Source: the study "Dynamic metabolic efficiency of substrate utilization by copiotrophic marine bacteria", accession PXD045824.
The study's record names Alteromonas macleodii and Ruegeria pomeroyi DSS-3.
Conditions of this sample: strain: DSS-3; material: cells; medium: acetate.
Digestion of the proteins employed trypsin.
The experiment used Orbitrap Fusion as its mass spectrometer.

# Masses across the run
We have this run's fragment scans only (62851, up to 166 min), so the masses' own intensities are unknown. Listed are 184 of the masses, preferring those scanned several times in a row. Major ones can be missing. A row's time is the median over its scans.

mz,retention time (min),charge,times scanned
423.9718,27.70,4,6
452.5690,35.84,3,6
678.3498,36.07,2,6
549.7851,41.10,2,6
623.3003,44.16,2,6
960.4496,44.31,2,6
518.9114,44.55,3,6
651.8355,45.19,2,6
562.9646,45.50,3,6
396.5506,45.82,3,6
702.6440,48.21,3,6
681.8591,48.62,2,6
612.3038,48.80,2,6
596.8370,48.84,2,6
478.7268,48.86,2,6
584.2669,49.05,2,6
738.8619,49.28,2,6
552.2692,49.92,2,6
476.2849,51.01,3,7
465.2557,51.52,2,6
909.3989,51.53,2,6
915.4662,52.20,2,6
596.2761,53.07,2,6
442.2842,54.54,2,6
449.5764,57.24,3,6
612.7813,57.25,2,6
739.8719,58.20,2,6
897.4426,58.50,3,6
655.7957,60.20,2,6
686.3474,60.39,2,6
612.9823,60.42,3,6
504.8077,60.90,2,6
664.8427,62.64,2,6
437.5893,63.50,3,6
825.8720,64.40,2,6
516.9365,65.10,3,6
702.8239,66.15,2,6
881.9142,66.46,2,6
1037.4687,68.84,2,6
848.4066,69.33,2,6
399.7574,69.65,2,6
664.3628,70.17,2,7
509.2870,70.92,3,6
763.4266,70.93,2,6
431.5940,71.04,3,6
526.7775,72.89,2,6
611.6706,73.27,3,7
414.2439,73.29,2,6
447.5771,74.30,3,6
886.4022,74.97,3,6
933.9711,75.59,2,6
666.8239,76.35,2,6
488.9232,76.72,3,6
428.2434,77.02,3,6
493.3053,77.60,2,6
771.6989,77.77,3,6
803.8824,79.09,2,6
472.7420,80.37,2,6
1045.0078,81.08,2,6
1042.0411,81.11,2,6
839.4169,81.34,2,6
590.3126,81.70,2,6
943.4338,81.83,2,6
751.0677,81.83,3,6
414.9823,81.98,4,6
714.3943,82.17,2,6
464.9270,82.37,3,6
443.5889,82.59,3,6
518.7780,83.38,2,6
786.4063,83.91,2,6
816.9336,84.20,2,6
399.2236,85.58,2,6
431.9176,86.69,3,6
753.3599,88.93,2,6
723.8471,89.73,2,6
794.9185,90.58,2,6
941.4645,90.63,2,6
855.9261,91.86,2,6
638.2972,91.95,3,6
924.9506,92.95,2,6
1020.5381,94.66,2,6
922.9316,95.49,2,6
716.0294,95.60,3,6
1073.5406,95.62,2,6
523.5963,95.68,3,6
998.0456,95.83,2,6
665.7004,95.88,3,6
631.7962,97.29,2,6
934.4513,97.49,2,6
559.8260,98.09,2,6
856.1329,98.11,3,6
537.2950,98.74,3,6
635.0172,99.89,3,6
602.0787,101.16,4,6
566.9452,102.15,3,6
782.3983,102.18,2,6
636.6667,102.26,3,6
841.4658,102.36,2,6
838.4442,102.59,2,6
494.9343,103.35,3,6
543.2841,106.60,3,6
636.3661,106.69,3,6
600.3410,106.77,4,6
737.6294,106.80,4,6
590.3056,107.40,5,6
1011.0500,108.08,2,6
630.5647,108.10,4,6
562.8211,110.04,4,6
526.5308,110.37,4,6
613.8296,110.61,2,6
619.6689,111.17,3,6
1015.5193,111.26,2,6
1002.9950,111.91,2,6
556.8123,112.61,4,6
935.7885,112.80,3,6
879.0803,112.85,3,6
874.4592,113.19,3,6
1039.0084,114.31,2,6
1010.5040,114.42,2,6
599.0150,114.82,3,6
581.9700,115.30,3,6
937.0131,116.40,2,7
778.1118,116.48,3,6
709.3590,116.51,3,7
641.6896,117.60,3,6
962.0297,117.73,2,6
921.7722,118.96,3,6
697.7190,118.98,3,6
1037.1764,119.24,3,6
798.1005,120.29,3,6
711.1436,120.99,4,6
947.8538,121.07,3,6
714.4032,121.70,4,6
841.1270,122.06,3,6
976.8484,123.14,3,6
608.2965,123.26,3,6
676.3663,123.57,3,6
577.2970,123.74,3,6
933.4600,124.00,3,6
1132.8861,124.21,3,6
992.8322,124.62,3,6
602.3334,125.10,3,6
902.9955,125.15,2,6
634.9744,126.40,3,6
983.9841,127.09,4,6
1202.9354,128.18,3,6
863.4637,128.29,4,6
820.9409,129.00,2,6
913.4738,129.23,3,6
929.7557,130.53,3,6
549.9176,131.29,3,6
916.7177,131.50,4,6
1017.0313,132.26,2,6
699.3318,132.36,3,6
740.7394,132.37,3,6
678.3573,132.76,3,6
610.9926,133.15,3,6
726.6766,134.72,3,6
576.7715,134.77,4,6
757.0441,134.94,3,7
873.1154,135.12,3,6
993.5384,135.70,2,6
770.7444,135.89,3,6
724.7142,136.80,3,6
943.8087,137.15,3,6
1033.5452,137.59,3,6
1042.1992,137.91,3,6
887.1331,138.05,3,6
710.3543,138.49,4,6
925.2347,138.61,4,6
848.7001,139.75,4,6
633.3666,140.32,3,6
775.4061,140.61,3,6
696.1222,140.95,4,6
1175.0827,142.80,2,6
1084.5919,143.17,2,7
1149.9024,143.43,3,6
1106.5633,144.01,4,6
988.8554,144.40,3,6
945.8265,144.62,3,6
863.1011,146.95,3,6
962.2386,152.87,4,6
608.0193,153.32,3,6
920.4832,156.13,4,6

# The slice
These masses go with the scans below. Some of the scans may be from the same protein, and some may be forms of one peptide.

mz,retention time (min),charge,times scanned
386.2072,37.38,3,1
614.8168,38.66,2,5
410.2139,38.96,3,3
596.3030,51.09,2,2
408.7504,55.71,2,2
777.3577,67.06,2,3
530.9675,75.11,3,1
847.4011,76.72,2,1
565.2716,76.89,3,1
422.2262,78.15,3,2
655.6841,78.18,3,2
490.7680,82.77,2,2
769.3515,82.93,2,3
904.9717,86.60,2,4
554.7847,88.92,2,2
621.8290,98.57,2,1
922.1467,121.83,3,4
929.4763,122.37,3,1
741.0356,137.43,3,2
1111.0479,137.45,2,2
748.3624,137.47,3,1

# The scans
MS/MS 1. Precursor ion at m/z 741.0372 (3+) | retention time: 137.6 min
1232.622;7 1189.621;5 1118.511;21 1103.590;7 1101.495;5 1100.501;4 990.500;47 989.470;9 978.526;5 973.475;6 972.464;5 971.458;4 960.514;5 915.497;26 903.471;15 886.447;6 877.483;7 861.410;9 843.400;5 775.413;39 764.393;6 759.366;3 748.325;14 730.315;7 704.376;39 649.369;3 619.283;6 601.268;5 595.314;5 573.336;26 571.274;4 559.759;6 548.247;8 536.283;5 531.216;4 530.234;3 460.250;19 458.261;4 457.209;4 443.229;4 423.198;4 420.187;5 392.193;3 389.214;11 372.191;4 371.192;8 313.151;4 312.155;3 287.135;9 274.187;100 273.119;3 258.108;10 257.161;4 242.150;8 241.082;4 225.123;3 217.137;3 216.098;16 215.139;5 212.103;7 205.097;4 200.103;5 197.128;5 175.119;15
Peptide call: FGSGAQAELQEISQAMLADVR
Confidence: 99%
Assignments: y2 274.187; y9 990.500; y7 775.413; y6 704.376; y5 573.336; b11 1118.511; y4 460.250; internal SQ 216.098; y8 903.471; y1 175.119; b8 748.325; y3 389.214; internal QE 258.108; b10 989.470; internal SQA 287.135; b9 861.410; internal ELQ 371.192; b6 548.247; internal LQ 242.150; y10 1103.590; y11 1232.622; b8-H2O 730.315; y9-NH3 973.475; b7 619.283; y8-NH3 886.447; b11-H2O M+1 1101.495; internal AQ 200.103; b7-H2O 601.268; b9-H2O 843.400; b5 420.187; b10-H2O M+1 972.464; b11-H2O 1100.501; y4-NH3 443.229; b10-H2O 971.458; b2 205.097; y2-NH3 257.161; y3-NH3 372.191; b6-NH3 531.216; b6-H2O 530.234; internal GSGA 273.119; a5 392.193

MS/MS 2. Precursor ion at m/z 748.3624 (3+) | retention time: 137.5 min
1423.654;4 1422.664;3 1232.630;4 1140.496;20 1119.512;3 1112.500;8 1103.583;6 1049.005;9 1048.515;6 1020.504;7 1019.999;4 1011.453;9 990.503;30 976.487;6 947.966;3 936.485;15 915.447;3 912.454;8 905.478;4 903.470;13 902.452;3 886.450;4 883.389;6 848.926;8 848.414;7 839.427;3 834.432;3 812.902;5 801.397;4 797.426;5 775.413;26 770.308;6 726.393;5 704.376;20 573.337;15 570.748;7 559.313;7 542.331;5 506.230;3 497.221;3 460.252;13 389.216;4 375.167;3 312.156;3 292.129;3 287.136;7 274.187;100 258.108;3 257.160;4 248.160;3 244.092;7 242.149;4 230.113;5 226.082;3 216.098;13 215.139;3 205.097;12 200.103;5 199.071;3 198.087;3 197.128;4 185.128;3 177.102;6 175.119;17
Against scan 1, this peptide measures about 21.98 Da heavier. Shared peaks include that scan's y4, y5, y6, y7, y8, y9, y10 and y11. Moved by the same mass: scan 1's b8 to 770.308, b9 to 883.389, b10 to 1011.453, b11 to 1140.496.
Peptide call: FGSGAQAELQEISQAMLADVR, carrying a sodium ion in place of a proton (+21.982 Da) at an undetermined site
Confidence: 90%
Assignments: y2 274.187; y9 990.503; y7 775.413; y6 704.376; b11 1140.496; y1 175.119; y5 573.337; y8 903.470; internal SQ 216.098; y4 460.252; b2 205.097; b10 1011.453; y16²⁺ 912.454; a11 1112.500; y19²⁺ M+1 1020.504; internal SQA 287.136; y15²⁺ 848.414; a2 177.102; y18²⁺ 976.487; y20²⁺ 1048.515; b8 770.308; y10 1103.583; b9 883.389; internal AQ 200.103; internal QE-CO 230.113; y14²⁺ 812.902; internal LQ 242.149; y3 389.216; y8-NH3 886.450; y19²⁺ 1019.999; y2-NH3 257.160; y11 1232.630; internal SQ-H2O 198.087; internal QE 258.108; y17²⁺ 947.966; b3 292.129; internal LA 185.128

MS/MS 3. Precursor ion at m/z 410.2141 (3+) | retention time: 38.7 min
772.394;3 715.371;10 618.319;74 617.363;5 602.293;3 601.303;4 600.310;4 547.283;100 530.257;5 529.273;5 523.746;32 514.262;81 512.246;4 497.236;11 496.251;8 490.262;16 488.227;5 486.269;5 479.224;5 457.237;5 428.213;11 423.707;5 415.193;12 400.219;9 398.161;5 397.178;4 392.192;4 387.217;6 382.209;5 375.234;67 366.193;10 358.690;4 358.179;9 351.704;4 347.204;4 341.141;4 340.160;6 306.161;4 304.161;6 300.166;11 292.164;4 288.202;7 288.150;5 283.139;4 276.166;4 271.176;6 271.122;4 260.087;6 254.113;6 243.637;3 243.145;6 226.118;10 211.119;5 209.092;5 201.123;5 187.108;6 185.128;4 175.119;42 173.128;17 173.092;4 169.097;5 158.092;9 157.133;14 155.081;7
Peptide call: NKDVGPAGDSLR
Confidence: 99%
Assignments: y5 547.283; b5 514.262; y6 618.319; y3 375.234; y1 175.119; internal SL-CO 173.128; y4 490.262; b5-NH3 497.236; b2-NH3 226.118; y7 715.371; internal KDVG 400.219; y1-NH3 158.092; b5-H2O 496.251; y2 288.202; internal GP 155.081; y2-NH3 271.176; b3-H2O 340.160; b2 243.145; internal GDS 260.087; internal PA 169.097; y5-NH3 530.257; a5 486.269; internal SL 201.123; b4 457.237; y5-H2O 529.273; internal GPAG 283.139; b6²⁺ 306.161; y6-H2O 600.310; y8 772.394

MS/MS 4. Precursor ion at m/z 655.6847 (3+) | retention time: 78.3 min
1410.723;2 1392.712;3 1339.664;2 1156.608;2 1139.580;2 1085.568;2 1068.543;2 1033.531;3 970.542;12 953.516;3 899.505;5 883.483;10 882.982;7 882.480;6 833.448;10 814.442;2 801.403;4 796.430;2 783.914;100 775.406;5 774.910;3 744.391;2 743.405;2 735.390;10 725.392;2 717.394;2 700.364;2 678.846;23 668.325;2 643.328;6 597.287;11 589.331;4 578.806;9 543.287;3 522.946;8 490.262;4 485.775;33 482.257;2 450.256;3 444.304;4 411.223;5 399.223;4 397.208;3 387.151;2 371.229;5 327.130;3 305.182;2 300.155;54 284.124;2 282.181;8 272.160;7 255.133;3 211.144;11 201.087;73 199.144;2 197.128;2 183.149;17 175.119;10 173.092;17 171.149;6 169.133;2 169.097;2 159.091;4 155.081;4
Peptide call: AEVVPLAEADAPASAEIRR
Confidence: 99%
Assignments: y15²⁺ 783.914; b2 201.087; b3 300.155; y9²⁺ 485.775; y13²⁺ 678.846; a2 173.092; internal PL-CO 183.149; y9 970.542; internal PL 211.144; internal PLAEAD 597.287; y17²⁺ M+1 883.483; y1 175.119; y14²⁺ 735.390; y16²⁺ 833.448; y11²⁺ 578.806; internal PLA 282.181; y17²⁺ 882.982; a3 272.160; y12²⁺ 643.328; y8-NH3 882.480; internal VV-CO 171.149; y8 899.505; internal PLAE 411.223; y15-NH3²⁺ 775.406; a4 371.229; b4 399.223; y3 444.304; y8²⁺ 450.256; y9-NH3 953.516; y15-H2O²⁺ 774.910; y10²⁺ 543.287; internal PLAEA 482.257; internal VP 197.128; y11 1156.608; y13-NH3 1339.664; internal AEAD 387.151; y10-NH3 1068.543; y10 1085.568; internal AP 169.097; internal DAP 284.124; internal VP-CO 169.133; y11-NH3 1139.580; internal VV 199.144

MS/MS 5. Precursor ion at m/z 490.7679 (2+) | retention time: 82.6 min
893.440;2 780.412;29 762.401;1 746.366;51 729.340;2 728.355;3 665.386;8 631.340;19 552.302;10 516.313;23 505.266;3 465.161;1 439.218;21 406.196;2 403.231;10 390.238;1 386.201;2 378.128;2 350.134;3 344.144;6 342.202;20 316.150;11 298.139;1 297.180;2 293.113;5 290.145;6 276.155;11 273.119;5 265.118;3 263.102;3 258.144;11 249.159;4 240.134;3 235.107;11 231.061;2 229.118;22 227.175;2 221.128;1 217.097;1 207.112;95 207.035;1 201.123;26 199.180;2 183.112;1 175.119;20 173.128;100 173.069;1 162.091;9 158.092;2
Peptide call: SLDLLYEK
Confidence: 99%
Assignments: a2 173.128; y6 780.412; b2 201.123; y3 439.218; internal LDL 342.202; b3 316.150; y2 276.155; y2-H2O 258.144; y4 552.302; y5 665.386; internal DLLY 505.266; internal LYE 406.196; b3-H2O 298.139; y6-H2O 762.401; b2-H2O 183.112; internal LLY 390.238
Probably co-isolated: SFDDLIDR [z=2] - y1 175.119; b2 235.107; y2 290.145; b3 350.134; y3 403.231; b4 465.161; y4 516.313; y5 631.340; y6 746.366; y7 893.440

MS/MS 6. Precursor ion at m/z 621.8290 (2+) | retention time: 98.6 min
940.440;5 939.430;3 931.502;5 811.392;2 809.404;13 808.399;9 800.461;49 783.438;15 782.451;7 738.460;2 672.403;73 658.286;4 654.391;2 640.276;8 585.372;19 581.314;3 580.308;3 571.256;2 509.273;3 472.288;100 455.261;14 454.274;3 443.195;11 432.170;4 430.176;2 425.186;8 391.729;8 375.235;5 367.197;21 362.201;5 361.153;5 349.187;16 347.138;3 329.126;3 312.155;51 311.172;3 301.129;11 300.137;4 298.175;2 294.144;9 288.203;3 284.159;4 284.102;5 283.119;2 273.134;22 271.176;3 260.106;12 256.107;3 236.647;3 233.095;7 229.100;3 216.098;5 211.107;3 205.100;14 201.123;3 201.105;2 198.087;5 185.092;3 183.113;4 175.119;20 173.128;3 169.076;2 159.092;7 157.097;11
Peptide call: [Gln->pyro-Glu]-QVTMQSLPSIR
Confidence: 99%
Assignments: y4 472.288; y6 672.403; b3 312.155; y7 800.461; y1 175.119; y5 585.372; y7-NH3 783.438; internal TM-CO 205.100; y4-NH3 455.261; internal MQ 260.106; internal PS-CO 157.097; b4 443.195; b3-H2O 294.144; b6-H2O 640.276; y7-H2O²⁺ 391.729; b4-H2O 425.186; internal TM 233.095; y7-H2O 782.451; y8 931.502; internal QS-H2O 198.087; y3 375.235; internal QS 216.098; internal TMQ 361.153; b6 658.286; a2 183.113; a3 284.159; internal PS 185.092; y2 288.203; y4-H2O 454.274; b2 211.107; internal VT 201.123; internal MQS 347.138; y2-NH3 271.176; internal VT-CO 173.128; internal MQS-H2O 329.126; internal SLP 298.175; y6-H2O 654.391; b5 571.256
Probably co-isolated: NWMPMAFSQK [z=2] - b2 301.129; y3 362.201; b3 432.170; y4 509.273; y5 580.308; y7 808.399

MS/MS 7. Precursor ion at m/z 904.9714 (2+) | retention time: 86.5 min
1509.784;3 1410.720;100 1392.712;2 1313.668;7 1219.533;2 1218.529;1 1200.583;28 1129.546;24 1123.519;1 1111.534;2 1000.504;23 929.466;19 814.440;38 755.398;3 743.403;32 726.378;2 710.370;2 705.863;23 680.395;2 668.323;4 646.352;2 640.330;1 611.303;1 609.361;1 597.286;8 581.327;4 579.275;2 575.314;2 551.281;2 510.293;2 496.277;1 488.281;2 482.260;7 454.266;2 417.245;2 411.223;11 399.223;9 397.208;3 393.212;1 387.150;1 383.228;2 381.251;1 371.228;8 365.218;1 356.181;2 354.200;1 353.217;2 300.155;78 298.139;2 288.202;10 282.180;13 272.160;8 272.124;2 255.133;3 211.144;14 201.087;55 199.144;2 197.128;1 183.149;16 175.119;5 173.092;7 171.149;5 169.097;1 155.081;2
Against scan 4, this peptide measures about 156.10 Da lighter. Recurring here: scan 4's b2, b3, b4 and y1. Moved by the same mass: that scan's y3 to 288.202 (y2 here), y8 to 743.403 (y7 here), y9 to 814.440 (y8 here), y10 to 929.466 (y9 here), y11 to 1000.504 (y10 here).
Peptide call: AEVVPLAEADAPASAEIR
Confidence: 99%
Assignments: y14 1410.720; b3 300.155; b2 201.087; y8 814.440; y7 743.403; y12 1200.583; y11 1129.546; y10 1000.504; y14²⁺ 705.863; y9 929.466; internal PL-CO 183.149; internal PL 211.144; internal PLA 282.180; internal PLAE 411.223; y2 288.202; b4 399.223; a3 272.160; a4 371.228; internal PLAEAD 597.286; a2 173.092; y13 1313.668; internal PLAEA 482.260; internal VV-CO 171.149; y1 175.119; y15²⁺ 755.398; y15 1509.784; y5 575.314; y11-H2O 1111.534; internal AEA 272.124; b7 680.395; y7-NH3 726.378; y4 488.281; y3 417.245; internal VV 199.144; y6 646.352; b5 496.277; internal AEAD 387.150; internal VP 197.128; b6 609.361; internal AP 169.097; internal VPLA 381.251

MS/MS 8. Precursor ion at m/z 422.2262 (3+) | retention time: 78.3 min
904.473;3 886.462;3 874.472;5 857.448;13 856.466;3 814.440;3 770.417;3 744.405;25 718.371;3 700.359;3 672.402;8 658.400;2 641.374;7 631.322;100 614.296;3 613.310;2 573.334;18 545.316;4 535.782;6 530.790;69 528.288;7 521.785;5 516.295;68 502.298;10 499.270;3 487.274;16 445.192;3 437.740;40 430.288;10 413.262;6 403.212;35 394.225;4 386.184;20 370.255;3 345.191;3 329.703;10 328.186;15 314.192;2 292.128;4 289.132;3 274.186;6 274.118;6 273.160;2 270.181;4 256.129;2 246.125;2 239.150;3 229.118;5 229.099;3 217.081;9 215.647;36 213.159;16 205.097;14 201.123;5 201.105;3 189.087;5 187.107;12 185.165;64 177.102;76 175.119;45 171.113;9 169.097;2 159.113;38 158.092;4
Peptide call: GFSVSELDVRR
Confidence: 99%
Assignments: a2 177.102; y9²⁺ 530.790; y1 175.119; y7²⁺ 437.740; internal SV-CO 159.113; y3²⁺ 215.647; y8²⁺ 487.274; internal LDV 328.186; b2 205.097; y7-NH3 857.448; internal SV 187.107; y5²⁺ 329.703; y3 430.288; internal SE 217.081; y4-NH3 528.288; y5-NH3 641.374; y3-NH3 413.262; b3-H2O 274.118; internal LD-CO 201.123; internal LD 229.118; y9-H2O²⁺ 521.785; internal SE-CO 189.087; y7 874.472; y1-NH3 158.092; y4 545.316; b3 292.128; y6²⁺ 394.225; y6-NH3 770.417; internal SELD 445.192; y7-H2O 856.466; y2-NH3 314.192; y5 658.400; internal SV-H2O 169.097; y4²⁺ 273.160
Probably co-isolated: GLVAVLDR [z=2] - b2 171.113; b3 270.181; y4 502.298; y5 573.334; y6 672.402

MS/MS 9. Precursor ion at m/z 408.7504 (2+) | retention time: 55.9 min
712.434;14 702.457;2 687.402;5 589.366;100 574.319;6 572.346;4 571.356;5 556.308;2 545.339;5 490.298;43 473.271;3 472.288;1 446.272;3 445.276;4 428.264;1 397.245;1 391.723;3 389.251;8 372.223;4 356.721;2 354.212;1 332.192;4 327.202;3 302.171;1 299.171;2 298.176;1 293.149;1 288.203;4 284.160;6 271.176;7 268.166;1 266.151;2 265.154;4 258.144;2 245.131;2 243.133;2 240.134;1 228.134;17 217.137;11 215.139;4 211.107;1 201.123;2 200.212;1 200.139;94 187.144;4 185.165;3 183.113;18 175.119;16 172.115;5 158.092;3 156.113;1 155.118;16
Peptide call: NIVTTIR
Confidence: 99%
Assignments: y5 589.366; a2 200.139; y4 490.298; internal VT-H2O 183.113; b2 228.134; y1 175.119; y3 389.251; y2-NH3 271.176; internal VTT-H2O 284.160; y5-H2O 571.356; y3-NH3 372.223; y2 288.203; internal TI 215.139; internal TI-CO 187.144; y1-NH3 158.092; b3 327.202; y4-NH3 473.271; internal VT 201.123; y4-H2O 472.288; internal VTT 302.171; b2-NH3 211.107
Probably co-isolated: MLELGQK [z=2] - b2 245.131; y3 332.192; y4 445.276; y5 574.319; y6 687.402

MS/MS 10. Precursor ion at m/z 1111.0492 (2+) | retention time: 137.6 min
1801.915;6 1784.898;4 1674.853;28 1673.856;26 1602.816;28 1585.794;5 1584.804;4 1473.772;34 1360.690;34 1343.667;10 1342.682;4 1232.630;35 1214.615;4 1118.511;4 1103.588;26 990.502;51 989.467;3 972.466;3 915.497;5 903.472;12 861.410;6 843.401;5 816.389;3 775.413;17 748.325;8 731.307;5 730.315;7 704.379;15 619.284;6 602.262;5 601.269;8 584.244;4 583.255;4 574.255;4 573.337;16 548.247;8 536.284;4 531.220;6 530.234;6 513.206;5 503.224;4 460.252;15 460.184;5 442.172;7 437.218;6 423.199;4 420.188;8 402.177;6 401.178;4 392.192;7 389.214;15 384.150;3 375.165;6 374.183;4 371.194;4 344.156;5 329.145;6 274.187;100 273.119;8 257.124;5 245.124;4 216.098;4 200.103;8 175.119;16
The same neutral mass as scan 1, at another charge and at about the same time. Shared peaks include scan 1's y4, y5, y6, y7, y8, y9, y10 and y11.
Peptide call: FGSGAQAELQEISQAMLADVR
Confidence: 99%
Assignments: y2 274.187; y9 990.502; y11 1232.630; y13 1473.772; y12 1360.690; y15 M+1 1674.853; y14 1602.816; y10 1103.588; y15 1673.856; y7 775.413; y5 573.337; y1 175.119; y4 460.252; y3 389.214; y6 704.379; y8 903.472; y12-NH3 1343.667; b8 748.325; internal AQ 200.103; b7-H2O 601.269; b6 548.247; internal GSGA 273.119; b5 420.188; b8-H2O 730.315; a5 392.192; b6-NH3 531.220; b5-H2O 402.177; y16 1801.915; b6-H2O 530.234; b7 619.284; b9 861.410; internal QAE 329.145; b7-NH3 602.262; y14-NH3 1585.794; internal GAQ 257.124; internal SGAQ 344.156; b9-H2O 843.401; b11 1118.511; y16-NH3 1784.898; y12-H2O 1342.682; internal ELQ 371.194; internal SQ 216.098; y11-H2O 1214.615; y14-H2O 1584.804; b10 989.467

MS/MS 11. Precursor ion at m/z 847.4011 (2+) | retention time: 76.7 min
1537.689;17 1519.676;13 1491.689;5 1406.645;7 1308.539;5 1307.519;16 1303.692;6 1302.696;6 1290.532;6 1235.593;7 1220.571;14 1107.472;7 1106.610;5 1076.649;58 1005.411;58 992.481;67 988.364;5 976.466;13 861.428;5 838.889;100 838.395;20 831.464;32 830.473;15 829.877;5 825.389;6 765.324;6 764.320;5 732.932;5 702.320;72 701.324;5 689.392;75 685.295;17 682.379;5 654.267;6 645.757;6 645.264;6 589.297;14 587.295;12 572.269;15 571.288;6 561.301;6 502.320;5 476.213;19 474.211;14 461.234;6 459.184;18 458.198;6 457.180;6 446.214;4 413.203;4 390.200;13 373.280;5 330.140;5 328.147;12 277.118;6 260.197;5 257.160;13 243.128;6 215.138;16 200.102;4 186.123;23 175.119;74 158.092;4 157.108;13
Peptide call: RMGEIDMGDTNSIVR
Confidence: 99%
Assignments: parent-NH3²⁺ 838.889; y6 689.392; y1 175.119; b6 702.320; y9 992.481; b9 1005.411; parent-H2O²⁺ 838.395; y14 1537.689; b6-NH3 685.295; b12 1307.519; b4 474.211; y11 1220.571; y2-NH3 257.160; b14 1519.676; y1-H2O 157.108; b5 587.295; b3-NH3 328.147; y13 1406.645; b4-NH3 457.180; b12-NH3²⁺ 645.757; b12-H2O²⁺ 645.264; b12²⁺ 654.267; y8 861.428; a14 1491.689; b9-NH3 988.364; a4 446.214; y1-NH3 158.092

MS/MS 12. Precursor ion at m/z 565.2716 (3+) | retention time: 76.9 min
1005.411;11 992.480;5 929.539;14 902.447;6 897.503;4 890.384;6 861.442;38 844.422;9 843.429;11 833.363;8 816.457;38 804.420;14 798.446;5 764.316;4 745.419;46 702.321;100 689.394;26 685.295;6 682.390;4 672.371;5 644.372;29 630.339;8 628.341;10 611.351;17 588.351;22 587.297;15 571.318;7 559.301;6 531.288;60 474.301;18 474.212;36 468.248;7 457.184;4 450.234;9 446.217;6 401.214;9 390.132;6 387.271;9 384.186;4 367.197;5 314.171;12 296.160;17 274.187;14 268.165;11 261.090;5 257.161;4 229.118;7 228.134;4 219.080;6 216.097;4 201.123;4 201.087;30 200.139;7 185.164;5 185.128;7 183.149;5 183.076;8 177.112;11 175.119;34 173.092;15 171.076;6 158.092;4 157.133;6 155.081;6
Same neutral mass as scan 11, at another charge and at about the same time. The peaks in common include that scan's b4, b5, b6, b9, y1, y6, y8 and y9.
Peptide call: RMGEIDMGDTNSIVR
Confidence: 99%
Assignments: b6 702.321; y8 861.442; b4 474.212; y1 175.119; y6 689.394; y5 588.351; y4 474.301; b5 587.297; y7 804.420; y2 274.187; y8-H2O 843.429; b9 1005.411; y8-NH3 844.422; y3 387.271; b7 833.363; y5-NH3 571.318; internal ID 229.118; b6-NH3 685.295; a4 446.217; b8 890.384; a5 559.301; y9 992.480; y6-NH3 672.371; y2-NH3 257.161; internal SI 201.123; internal TN 216.097; y1-NH3 158.092; b4-NH3 457.184
Probably co-isolated: EALATLGGIER [z=2] - b2 201.087; b3 314.171; y5 531.288; y6 644.372; y7 745.419; y8 816.457; y9 929.539

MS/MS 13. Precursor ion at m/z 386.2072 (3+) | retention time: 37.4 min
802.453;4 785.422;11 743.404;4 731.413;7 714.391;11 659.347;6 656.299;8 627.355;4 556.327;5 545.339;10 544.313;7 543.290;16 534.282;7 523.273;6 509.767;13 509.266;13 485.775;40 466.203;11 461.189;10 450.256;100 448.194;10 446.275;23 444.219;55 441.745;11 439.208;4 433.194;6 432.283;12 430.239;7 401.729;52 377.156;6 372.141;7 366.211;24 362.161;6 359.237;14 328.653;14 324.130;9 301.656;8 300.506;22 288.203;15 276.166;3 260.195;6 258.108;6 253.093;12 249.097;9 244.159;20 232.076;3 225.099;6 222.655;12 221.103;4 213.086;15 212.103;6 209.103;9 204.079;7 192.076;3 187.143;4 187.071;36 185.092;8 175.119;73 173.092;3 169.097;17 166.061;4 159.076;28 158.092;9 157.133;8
Relative to scan 4, the neutral mass is about 808.43 Da lighter. Shared peaks include that scan's y1, y8²⁺, y9²⁺ and y10²⁺.
Peptide call: ADAPASAEIRR
Confidence: 99%
Assignments: y8²⁺ 450.256; y1 175.119; y7²⁺ 401.729; y9²⁺ 485.775; b2 187.071; a2 159.076; y6²⁺ 366.211; y8³⁺ 300.506; internal AP 169.097; y10²⁺ 543.290; y3²⁺ 222.655; y8-NH3²⁺ 441.745; y6-NH3 714.391; y7-NH3 785.422; y1-NH3 158.092; y6 731.413; y10-H2O²⁺ 534.282; b3 258.108; y7 802.453; y5-NH3 627.355

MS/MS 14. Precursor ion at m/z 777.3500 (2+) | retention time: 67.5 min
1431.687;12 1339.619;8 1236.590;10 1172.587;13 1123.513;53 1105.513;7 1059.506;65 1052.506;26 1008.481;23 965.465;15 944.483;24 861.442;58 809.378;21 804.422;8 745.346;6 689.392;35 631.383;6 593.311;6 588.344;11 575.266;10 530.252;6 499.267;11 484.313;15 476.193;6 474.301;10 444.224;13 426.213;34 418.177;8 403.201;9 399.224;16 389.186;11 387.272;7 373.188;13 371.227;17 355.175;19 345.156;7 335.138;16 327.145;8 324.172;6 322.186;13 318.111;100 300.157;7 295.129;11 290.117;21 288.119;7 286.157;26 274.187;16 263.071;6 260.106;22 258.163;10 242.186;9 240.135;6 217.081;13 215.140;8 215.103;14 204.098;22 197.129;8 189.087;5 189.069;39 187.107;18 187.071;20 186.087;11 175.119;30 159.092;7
Relative to scan 11, this peptide measures about 140.10 Da lighter. Recurring here: that scan's y1, y6 and y8.
Peptide call: MGEIDM[Oxidation]GDTNSIVR
Confidence: 99%
Assignments: b3 318.111; y10-CH4SO 1059.506; y8 861.442; y10 1123.513; b2 189.069; y6 689.392; y1 175.119; y9-CH4SO 944.483; y9 1008.481; a3 290.117; y2 274.187; y11-CH4SO 1172.587; y5 588.344; y4 474.301; y11 1236.590; y7 804.422; y3 387.272; internal GEI 300.157; parent-CH4SO²⁺ 745.346
Probably co-isolated: DVSEASGVSEMTVSR [z=2] - b2 215.103; y5 593.311; y7 809.378; y10 1052.506; y13 1339.619

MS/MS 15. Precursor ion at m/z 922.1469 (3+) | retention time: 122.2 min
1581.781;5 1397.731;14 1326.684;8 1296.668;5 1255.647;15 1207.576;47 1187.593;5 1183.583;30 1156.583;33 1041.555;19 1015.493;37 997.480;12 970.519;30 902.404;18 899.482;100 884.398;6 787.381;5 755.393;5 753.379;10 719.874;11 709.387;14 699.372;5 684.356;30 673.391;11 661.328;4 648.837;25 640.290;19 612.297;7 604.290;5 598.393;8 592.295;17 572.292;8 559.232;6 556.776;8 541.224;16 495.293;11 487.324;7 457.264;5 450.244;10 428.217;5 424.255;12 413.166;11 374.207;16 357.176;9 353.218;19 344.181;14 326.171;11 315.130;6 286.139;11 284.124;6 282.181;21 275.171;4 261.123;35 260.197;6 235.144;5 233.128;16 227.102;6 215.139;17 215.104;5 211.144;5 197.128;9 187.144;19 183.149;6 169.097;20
Peptide call: LTELDSQDIPALAAAVDAAPEGEQVIK
Confidence: 99%
Assignments: y8 899.482; b9 1015.493; y11 1156.583; y9 970.519; b11 1183.583; internal IPA 282.181; internal PA 169.097; internal PEGEQV 640.290; a2 187.144; internal PALA 353.218; y10 1041.555; b8 902.404; b2 215.139; internal PEGEQ 541.224; y12 1255.647; y14 1397.731; b3 344.181; b9-H2O 997.480; internal PALAA 424.255; internal PEGE 413.166; internal AVD 286.139; internal PALAAA 495.293; y6 673.391; b3-H2O 326.171; y8²⁺ 450.244; internal QDI 357.176; b2-H2O 197.128; y13 1326.684; b5 572.292; y4 487.324; internal PE 227.102; b8-H2O 884.398; internal IP-CO 183.149; internal PEG 284.124; y2 260.197; internal GEQ 315.130; b7 787.381; internal IP 211.144; internal VD 215.104; y14²⁺ 699.372; b12 1296.668; b4 457.264

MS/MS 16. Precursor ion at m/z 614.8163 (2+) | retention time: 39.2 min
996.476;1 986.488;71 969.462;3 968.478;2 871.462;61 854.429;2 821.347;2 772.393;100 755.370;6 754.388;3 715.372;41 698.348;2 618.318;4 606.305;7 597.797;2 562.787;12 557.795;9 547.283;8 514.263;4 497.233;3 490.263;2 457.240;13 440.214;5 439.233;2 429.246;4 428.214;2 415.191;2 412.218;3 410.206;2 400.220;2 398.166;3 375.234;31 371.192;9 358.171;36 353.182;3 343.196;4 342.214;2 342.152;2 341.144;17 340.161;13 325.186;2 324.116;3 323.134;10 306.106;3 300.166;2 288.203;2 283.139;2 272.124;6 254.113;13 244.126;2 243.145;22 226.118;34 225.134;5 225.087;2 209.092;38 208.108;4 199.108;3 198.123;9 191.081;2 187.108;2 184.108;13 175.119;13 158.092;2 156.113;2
Same neutral mass as scan 3, in a different charge state. Recurring here: that scan's y1, y2, y3, y4, y5, y6, y7 and y8.
Peptide call: NKDVGPAGDSLR
Confidence: 99%
Assignments: y8 772.393; y10 986.488; y9 871.462; y7 715.372; b3 358.171; b2-NH3 226.118; y3 375.234; b2 243.145; b3-NH3 341.144; y1 175.119; b4 457.240; b3-H2O 340.161; y11²⁺ 557.795; y5 547.283; parent-NH3²⁺ 606.305; y8-NH3 755.370; internal DVG 272.124; b2-H2O 225.134; b4-NH3 440.214; y6 618.318; a4 429.246; b5 514.263; internal KDV 343.196; y8-H2O 754.388; y10-NH3 969.462; b5-NH3 497.233; y4 490.263; y2 288.203; b4-H2O 439.233; y7-NH3 698.348; internal KDVG 400.220; y1-NH3 158.092; internal GPAG 283.139; y9-NH3 854.429; y10-H2O 968.478; internal VGPA 325.186

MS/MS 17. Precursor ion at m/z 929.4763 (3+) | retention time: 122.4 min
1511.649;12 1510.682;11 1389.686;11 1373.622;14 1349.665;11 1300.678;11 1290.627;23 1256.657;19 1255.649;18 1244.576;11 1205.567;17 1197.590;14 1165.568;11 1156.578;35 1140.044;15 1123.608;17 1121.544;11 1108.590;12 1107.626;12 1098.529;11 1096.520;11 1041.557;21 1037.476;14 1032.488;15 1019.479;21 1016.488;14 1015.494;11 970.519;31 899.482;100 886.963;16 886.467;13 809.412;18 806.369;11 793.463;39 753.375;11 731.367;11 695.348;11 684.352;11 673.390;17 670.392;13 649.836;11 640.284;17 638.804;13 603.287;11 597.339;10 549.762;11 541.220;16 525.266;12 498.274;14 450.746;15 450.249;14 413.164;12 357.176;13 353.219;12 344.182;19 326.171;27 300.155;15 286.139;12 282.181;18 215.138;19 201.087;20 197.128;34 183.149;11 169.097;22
Peptide call: LTELDSQDIPALAAAVDAAPEGEQVIK + a sodium ion in place of a proton (+21.982 Da) (site open)
Confidence: 40%
Other candidates: something unlisted 60%
Assignments: y8 899.482; y11 1156.578; b2-H2O 197.128; y9 970.519; b3-H2O 326.171; y10 1041.557; b2 215.138; b3 344.182; y12 M+1 1256.657; y12 1255.649; internal IPA 282.181; y6 673.390; b11 1205.567; y8²⁺ M+1 450.746; y8²⁺ 450.249; b9 1037.476; internal EQV 357.176; internal AVD 286.139; internal PALA 353.219; internal PEGE 413.164; y23²⁺ 1165.568; b13 1389.686

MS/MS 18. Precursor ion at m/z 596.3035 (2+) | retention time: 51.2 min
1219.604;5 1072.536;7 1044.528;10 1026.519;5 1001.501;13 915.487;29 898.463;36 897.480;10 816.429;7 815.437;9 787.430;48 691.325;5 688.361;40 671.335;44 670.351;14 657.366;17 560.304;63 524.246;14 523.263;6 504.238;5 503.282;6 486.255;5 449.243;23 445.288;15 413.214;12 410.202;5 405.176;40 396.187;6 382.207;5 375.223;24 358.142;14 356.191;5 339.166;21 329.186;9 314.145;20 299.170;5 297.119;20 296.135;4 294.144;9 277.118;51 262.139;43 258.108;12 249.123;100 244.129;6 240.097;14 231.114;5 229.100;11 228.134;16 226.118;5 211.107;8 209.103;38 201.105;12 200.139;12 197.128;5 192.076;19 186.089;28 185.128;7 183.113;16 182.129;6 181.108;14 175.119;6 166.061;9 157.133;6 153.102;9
Peptide call: FEQVQGQIDK
Confidence: 99%
Assignments: a2 249.123; y5 560.304; b2 277.118; y7 787.430; y6-NH3 671.335; y2 262.139; y6 688.361; b3 405.176; y8-NH3 898.463; y8 915.487; internal QG 186.089; y3 375.223; y8-H2O²⁺ 449.243; internal QGQ 314.145; internal QV 228.134; internal EQ-H2O 240.097; y6-H2O 670.351; internal QV-CO 200.139; internal QVQG 413.214; internal EQ 258.108; y8-H2O 897.480; y9 1044.528; y4 503.282; y2-H2O 244.129; y4-NH3 486.255; y9-H2O 1026.519; internal QVQ 356.191; internal GQI 299.170
Probably co-isolated: AHPMEFAGESAPDKAAR [z=3] - y1 175.119; b2 209.103; y4 445.288; y6 657.366; y8 815.437; y10 1001.501; y11 1072.536; y12 1219.604

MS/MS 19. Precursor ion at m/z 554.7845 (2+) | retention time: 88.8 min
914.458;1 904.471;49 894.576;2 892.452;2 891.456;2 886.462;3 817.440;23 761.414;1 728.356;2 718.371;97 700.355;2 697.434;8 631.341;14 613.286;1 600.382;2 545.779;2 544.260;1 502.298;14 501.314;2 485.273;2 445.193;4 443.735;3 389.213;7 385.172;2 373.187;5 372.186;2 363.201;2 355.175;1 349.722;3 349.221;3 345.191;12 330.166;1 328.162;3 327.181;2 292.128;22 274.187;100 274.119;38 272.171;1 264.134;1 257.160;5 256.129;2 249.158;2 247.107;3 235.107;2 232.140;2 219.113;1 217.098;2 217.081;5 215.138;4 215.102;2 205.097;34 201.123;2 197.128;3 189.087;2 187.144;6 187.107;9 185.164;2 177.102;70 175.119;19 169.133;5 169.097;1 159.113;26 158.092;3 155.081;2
Compared with scan 8, the neutral mass is about 156.10 Da lighter. Recurring here: that scan's b2, b3 and y1. Shifted by that mass: that scan's y3 to 274.187 (y2 here), y4 to 389.213 (y3 here), y5 to 502.298 (y4 here), y7 to 718.371 (y6 here).
Peptide call: GFSVSELDVR
Confidence: 99%
Assignments: y2 274.187; y6 718.371; a2 177.102; y8 904.471; b3-H2O 274.119; b2 205.097; internal SV-CO 159.113; y7 817.440; b3 292.128; y1 175.119; y4 502.298; y5 631.341; internal SV 187.107; y3 389.213; b4-H2O 373.187; internal SE 217.081; y2-NH3 257.160; internal SELD 445.193; y1-NH3 158.092; y8-H2O²⁺ 443.735; y8-H2O 886.462; y6-H2O 700.355; y3-NH3 372.186; internal FS 235.107; internal SE-CO 189.087; internal FS-H2O 217.098; y4-NH3 485.273; parent-H2O²⁺ 545.779; internal DV 215.102; internal SEL 330.166; internal SV-H2O 169.097; a3 264.134

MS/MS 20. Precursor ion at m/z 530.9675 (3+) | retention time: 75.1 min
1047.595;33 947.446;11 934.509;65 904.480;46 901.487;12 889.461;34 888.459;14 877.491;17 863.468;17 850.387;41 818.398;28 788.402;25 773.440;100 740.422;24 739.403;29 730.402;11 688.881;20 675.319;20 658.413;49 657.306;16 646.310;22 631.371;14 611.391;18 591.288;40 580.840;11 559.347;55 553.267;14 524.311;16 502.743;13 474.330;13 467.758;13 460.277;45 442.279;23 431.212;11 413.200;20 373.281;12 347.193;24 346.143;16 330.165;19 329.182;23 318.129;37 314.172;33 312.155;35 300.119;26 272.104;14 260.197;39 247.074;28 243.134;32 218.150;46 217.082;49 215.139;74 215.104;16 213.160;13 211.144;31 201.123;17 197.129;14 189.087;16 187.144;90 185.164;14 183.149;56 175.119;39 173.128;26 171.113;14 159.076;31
Peptide call: ITDTLLGHEHTLLK
Confidence: 99%
Assignments: y3²⁺ 187.144; b2 215.139; y8 934.509; y2 260.197; internal TDT 318.129; b3-H2O 312.155; y9 1047.595; y13²⁺ 739.403; internal TDT-H2O 300.119; y6 740.422; y12²⁺ 688.881; b4-H2O 413.200; b3 330.165; y5 611.391; y7 877.491; y11²⁺ 631.371; b2-H2O 197.129; y8²⁺ 467.758; y4 474.330; y3 373.281; b4 431.212; y13-H2O²⁺ 730.402; y10²⁺ 580.840
Probably co-isolated: GTMDVVLEAK [z=2] - b2 159.076; y2 218.150; y3 347.193; y4 460.277; y5 559.347; y6 658.413; y7 773.440; y8 904.480

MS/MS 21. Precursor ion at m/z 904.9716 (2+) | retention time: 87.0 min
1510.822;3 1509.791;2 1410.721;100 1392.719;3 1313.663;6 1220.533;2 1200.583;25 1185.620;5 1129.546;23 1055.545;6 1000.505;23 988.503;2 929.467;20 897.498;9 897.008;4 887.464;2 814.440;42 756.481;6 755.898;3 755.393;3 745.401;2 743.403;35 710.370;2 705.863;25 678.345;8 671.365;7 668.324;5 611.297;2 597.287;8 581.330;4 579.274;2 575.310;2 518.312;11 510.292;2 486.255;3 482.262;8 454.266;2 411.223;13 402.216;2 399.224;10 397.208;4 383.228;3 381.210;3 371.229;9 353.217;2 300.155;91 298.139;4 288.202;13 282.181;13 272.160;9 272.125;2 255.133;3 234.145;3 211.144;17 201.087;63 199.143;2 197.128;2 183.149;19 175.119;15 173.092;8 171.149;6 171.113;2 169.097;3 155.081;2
The same precursor as scan 7. Shared peaks include scan 7's y10, y11, y12, y13, y14, y14²⁺, y15 and y15²⁺.
Peptide call: AEVVPLAEADAPASAEIR
Confidence: 99%
Assignments: y14 1410.721; b3 300.155; b2 201.087; y8 814.440; y7 743.403; y12 1200.583; y14²⁺ 705.863; y10 1000.505; y11 1129.546; y9 929.467; internal PL-CO 183.149; internal PL 211.144; y1 175.119; internal PLAE 411.223; internal PLA 282.181; y2 288.202; b4 399.224; a3 272.160; a4 371.229; a2 173.092; internal PLAEA 482.262; internal PLAEAD 597.287; y13 1313.663; internal VV-CO 171.149; y15²⁺ M+1 755.898; y15²⁺ 755.393; internal AP 169.097; b4-H2O 381.210; y5 575.310; internal VP 197.128; internal VV 199.143; y15 1509.791; internal AEA 272.125

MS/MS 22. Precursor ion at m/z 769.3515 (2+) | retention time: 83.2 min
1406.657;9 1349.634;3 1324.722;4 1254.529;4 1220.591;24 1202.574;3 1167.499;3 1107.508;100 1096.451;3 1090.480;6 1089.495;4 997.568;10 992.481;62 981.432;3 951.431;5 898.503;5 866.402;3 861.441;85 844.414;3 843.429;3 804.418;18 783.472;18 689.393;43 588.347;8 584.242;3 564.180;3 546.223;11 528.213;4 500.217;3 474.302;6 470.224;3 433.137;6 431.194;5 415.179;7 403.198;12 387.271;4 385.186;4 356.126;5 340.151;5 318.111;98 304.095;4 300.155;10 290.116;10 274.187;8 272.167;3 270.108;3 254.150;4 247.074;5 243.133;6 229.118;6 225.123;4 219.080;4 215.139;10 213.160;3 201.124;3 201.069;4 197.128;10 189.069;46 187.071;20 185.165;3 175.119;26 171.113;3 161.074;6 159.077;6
Relative to scan 14, this peptide measures about 16.00 Da lighter. Recurring here: scan 14's y1, y2, y3, y4, y5, y6, y7 and y8. Moved by the same mass: that scan's y9 to 992.481, y10 to 1107.508, y11 to 1220.591.
Peptide call: MGEIDMGDTNSIVR
Confidence: 99%
Assignments: y10 1107.508; b3 318.111; y8 861.441; y9 992.481; b2 189.069; y6 689.393; y1 175.119; y11 1220.591; internal GE 187.071; y7 804.418; a4 403.198; b5 546.223; internal GEI 300.155; a3 290.116; internal EI-CO 215.139; y13 1406.657; y2 274.187; y5 588.347; internal GEID 415.179; a2 161.074; internal GE-CO 159.077; y10-NH3 1090.480; internal EI 243.133; y4 474.302; internal ID 229.118; internal DM 247.074; b4 431.194; y3 387.271; internal DM-CO 219.080; y10-H2O 1089.495; b5-H2O 528.213; internal EI-H2O 225.123; internal DMG 304.095; internal SI 201.124; internal IV-CO 185.165; internal IV 213.160; y12 1349.634; y11-H2O 1202.574; y8-NH3 844.414; y8-H2O 843.429

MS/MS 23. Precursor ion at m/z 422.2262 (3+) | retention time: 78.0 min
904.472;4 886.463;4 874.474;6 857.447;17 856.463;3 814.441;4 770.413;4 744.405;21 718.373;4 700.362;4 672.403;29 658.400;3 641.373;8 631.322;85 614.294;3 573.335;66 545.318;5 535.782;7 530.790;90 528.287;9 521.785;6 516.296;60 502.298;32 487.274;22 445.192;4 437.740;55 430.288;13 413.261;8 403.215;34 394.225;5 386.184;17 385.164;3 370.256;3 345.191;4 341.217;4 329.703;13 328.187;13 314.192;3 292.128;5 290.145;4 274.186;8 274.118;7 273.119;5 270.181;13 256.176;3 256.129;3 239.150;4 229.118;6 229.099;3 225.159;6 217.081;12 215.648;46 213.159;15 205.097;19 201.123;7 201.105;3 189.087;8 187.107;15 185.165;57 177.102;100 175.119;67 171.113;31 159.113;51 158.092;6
The same precursor as scan 8 and at about the same time. Shared peaks include that scan's y4, y5, y5²⁺, y6²⁺, y7, y7²⁺, y8²⁺ and y9²⁺.
Peptide call: GFSVSELDVRR
Confidence: 99%
Assignments: a2 177.102; y9²⁺ 530.790; y1 175.119; y7²⁺ 437.740; internal SV-CO 159.113; y3²⁺ 215.648; y10³⁺ 403.215; y8²⁺ 487.274; b2 205.097; y7-NH3 857.447; internal SV 187.107; y5²⁺ 329.703; internal LDV 328.187; y3 430.288; internal SE 217.081; y4-NH3 528.287; y5-NH3 641.373; y3-NH3 413.261; internal SE-CO 189.087; internal LD-CO 201.123; b3-H2O 274.118; y7 874.474; y9-H2O²⁺ 521.785; internal LD 229.118; y1-NH3 158.092; b3 292.128; y6²⁺ 394.225; y4 545.318; y6-NH3 770.413; internal SELD 445.192; y7-H2O 856.463; y5 658.400; y2-NH3 314.192; internal VR 256.176
Probably co-isolated: GLVAVLDR [z=2] - b2 171.113; b3 270.181; y2 290.145; b4 341.217; y4 502.298; y5 573.335; y6 672.403

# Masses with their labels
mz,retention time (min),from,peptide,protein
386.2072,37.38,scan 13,ADAPASAEIRR,Tellurite resistance protein (Q5LP64)
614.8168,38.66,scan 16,NKDVGPAGDSLR,Tellurite resistance protein (Q5LP64)
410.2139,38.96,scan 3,NKDVGPAGDSLR,Tellurite resistance protein (Q5LP64)
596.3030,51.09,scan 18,FEQVQGQIDK,Tellurite resistance protein (Q5LP64)
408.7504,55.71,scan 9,NIVTTIR,Tellurite resistance protein (Q5LP64)
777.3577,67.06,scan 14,MGEIDM[Oxidation]GDTNSIVR,Tellurite resistance protein (Q5LP64)
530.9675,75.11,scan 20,ITDTLLGHEHTLLK,Tellurite resistance protein (Q5LP64)
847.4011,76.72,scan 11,RMGEIDMGDTNSIVR,Tellurite resistance protein (Q5LP64)
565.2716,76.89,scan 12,RMGEIDMGDTNSIVR,Tellurite resistance protein (Q5LP64)
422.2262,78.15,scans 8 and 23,GFSVSELDVRR,Tellurite resistance protein (Q5LP64)
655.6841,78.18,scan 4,AEVVPLAEADAPASAEIRR,Tellurite resistance protein (Q5LP64)
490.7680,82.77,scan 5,SLDLLYEK,Tellurite resistance protein (Q5LP64)
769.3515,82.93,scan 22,MGEIDMGDTNSIVR,Tellurite resistance protein (Q5LP64)
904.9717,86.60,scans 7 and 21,AEVVPLAEADAPASAEIR,Tellurite resistance protein (Q5LP64)
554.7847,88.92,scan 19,GFSVSELDVR,Tellurite resistance protein (Q5LP64)
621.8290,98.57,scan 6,[Gln->pyro-Glu]-QVTMQSLPSIR,Tellurite resistance protein (Q5LP64)
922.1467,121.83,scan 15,LTELDSQDIPALAAAVDAAPEGEQVIK,Tellurite resistance protein (Q5LP64)
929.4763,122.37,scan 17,LTELDSQDIPALAAAVDAAPEGEQVIK with a sodium ion in place of a proton (+21.982 Da) (unlocalised) (only a guess),"Tellurite resistance protein (Q5LP64), if the peptide is right"
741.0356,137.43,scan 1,FGSGAQAELQEISQAMLADVR,Tellurite resistance protein (Q5LP64)
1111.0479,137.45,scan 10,FGSGAQAELQEISQAMLADVR,Tellurite resistance protein (Q5LP64)
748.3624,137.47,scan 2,FGSGAQAELQEISQAMLADVR with a sodium ion in place of a proton (+21.982 Da); the site is not settled,Tellurite resistance protein (Q5LP64)

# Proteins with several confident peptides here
- Scans 1, 2, 3, 4, 5, 6, 7, 8, 9, 10, 11, 12, 13, 14, 15, 16, 18, 19, 20, 21, 22 and 23: 15 peptides of Tellurite resistance protein (SPO2986, Q5LP64). These scans cover residues 29-113, 135-158, 162-169, 188-214 and 240-250 of its 396 residues. Scan 17 may belong here too.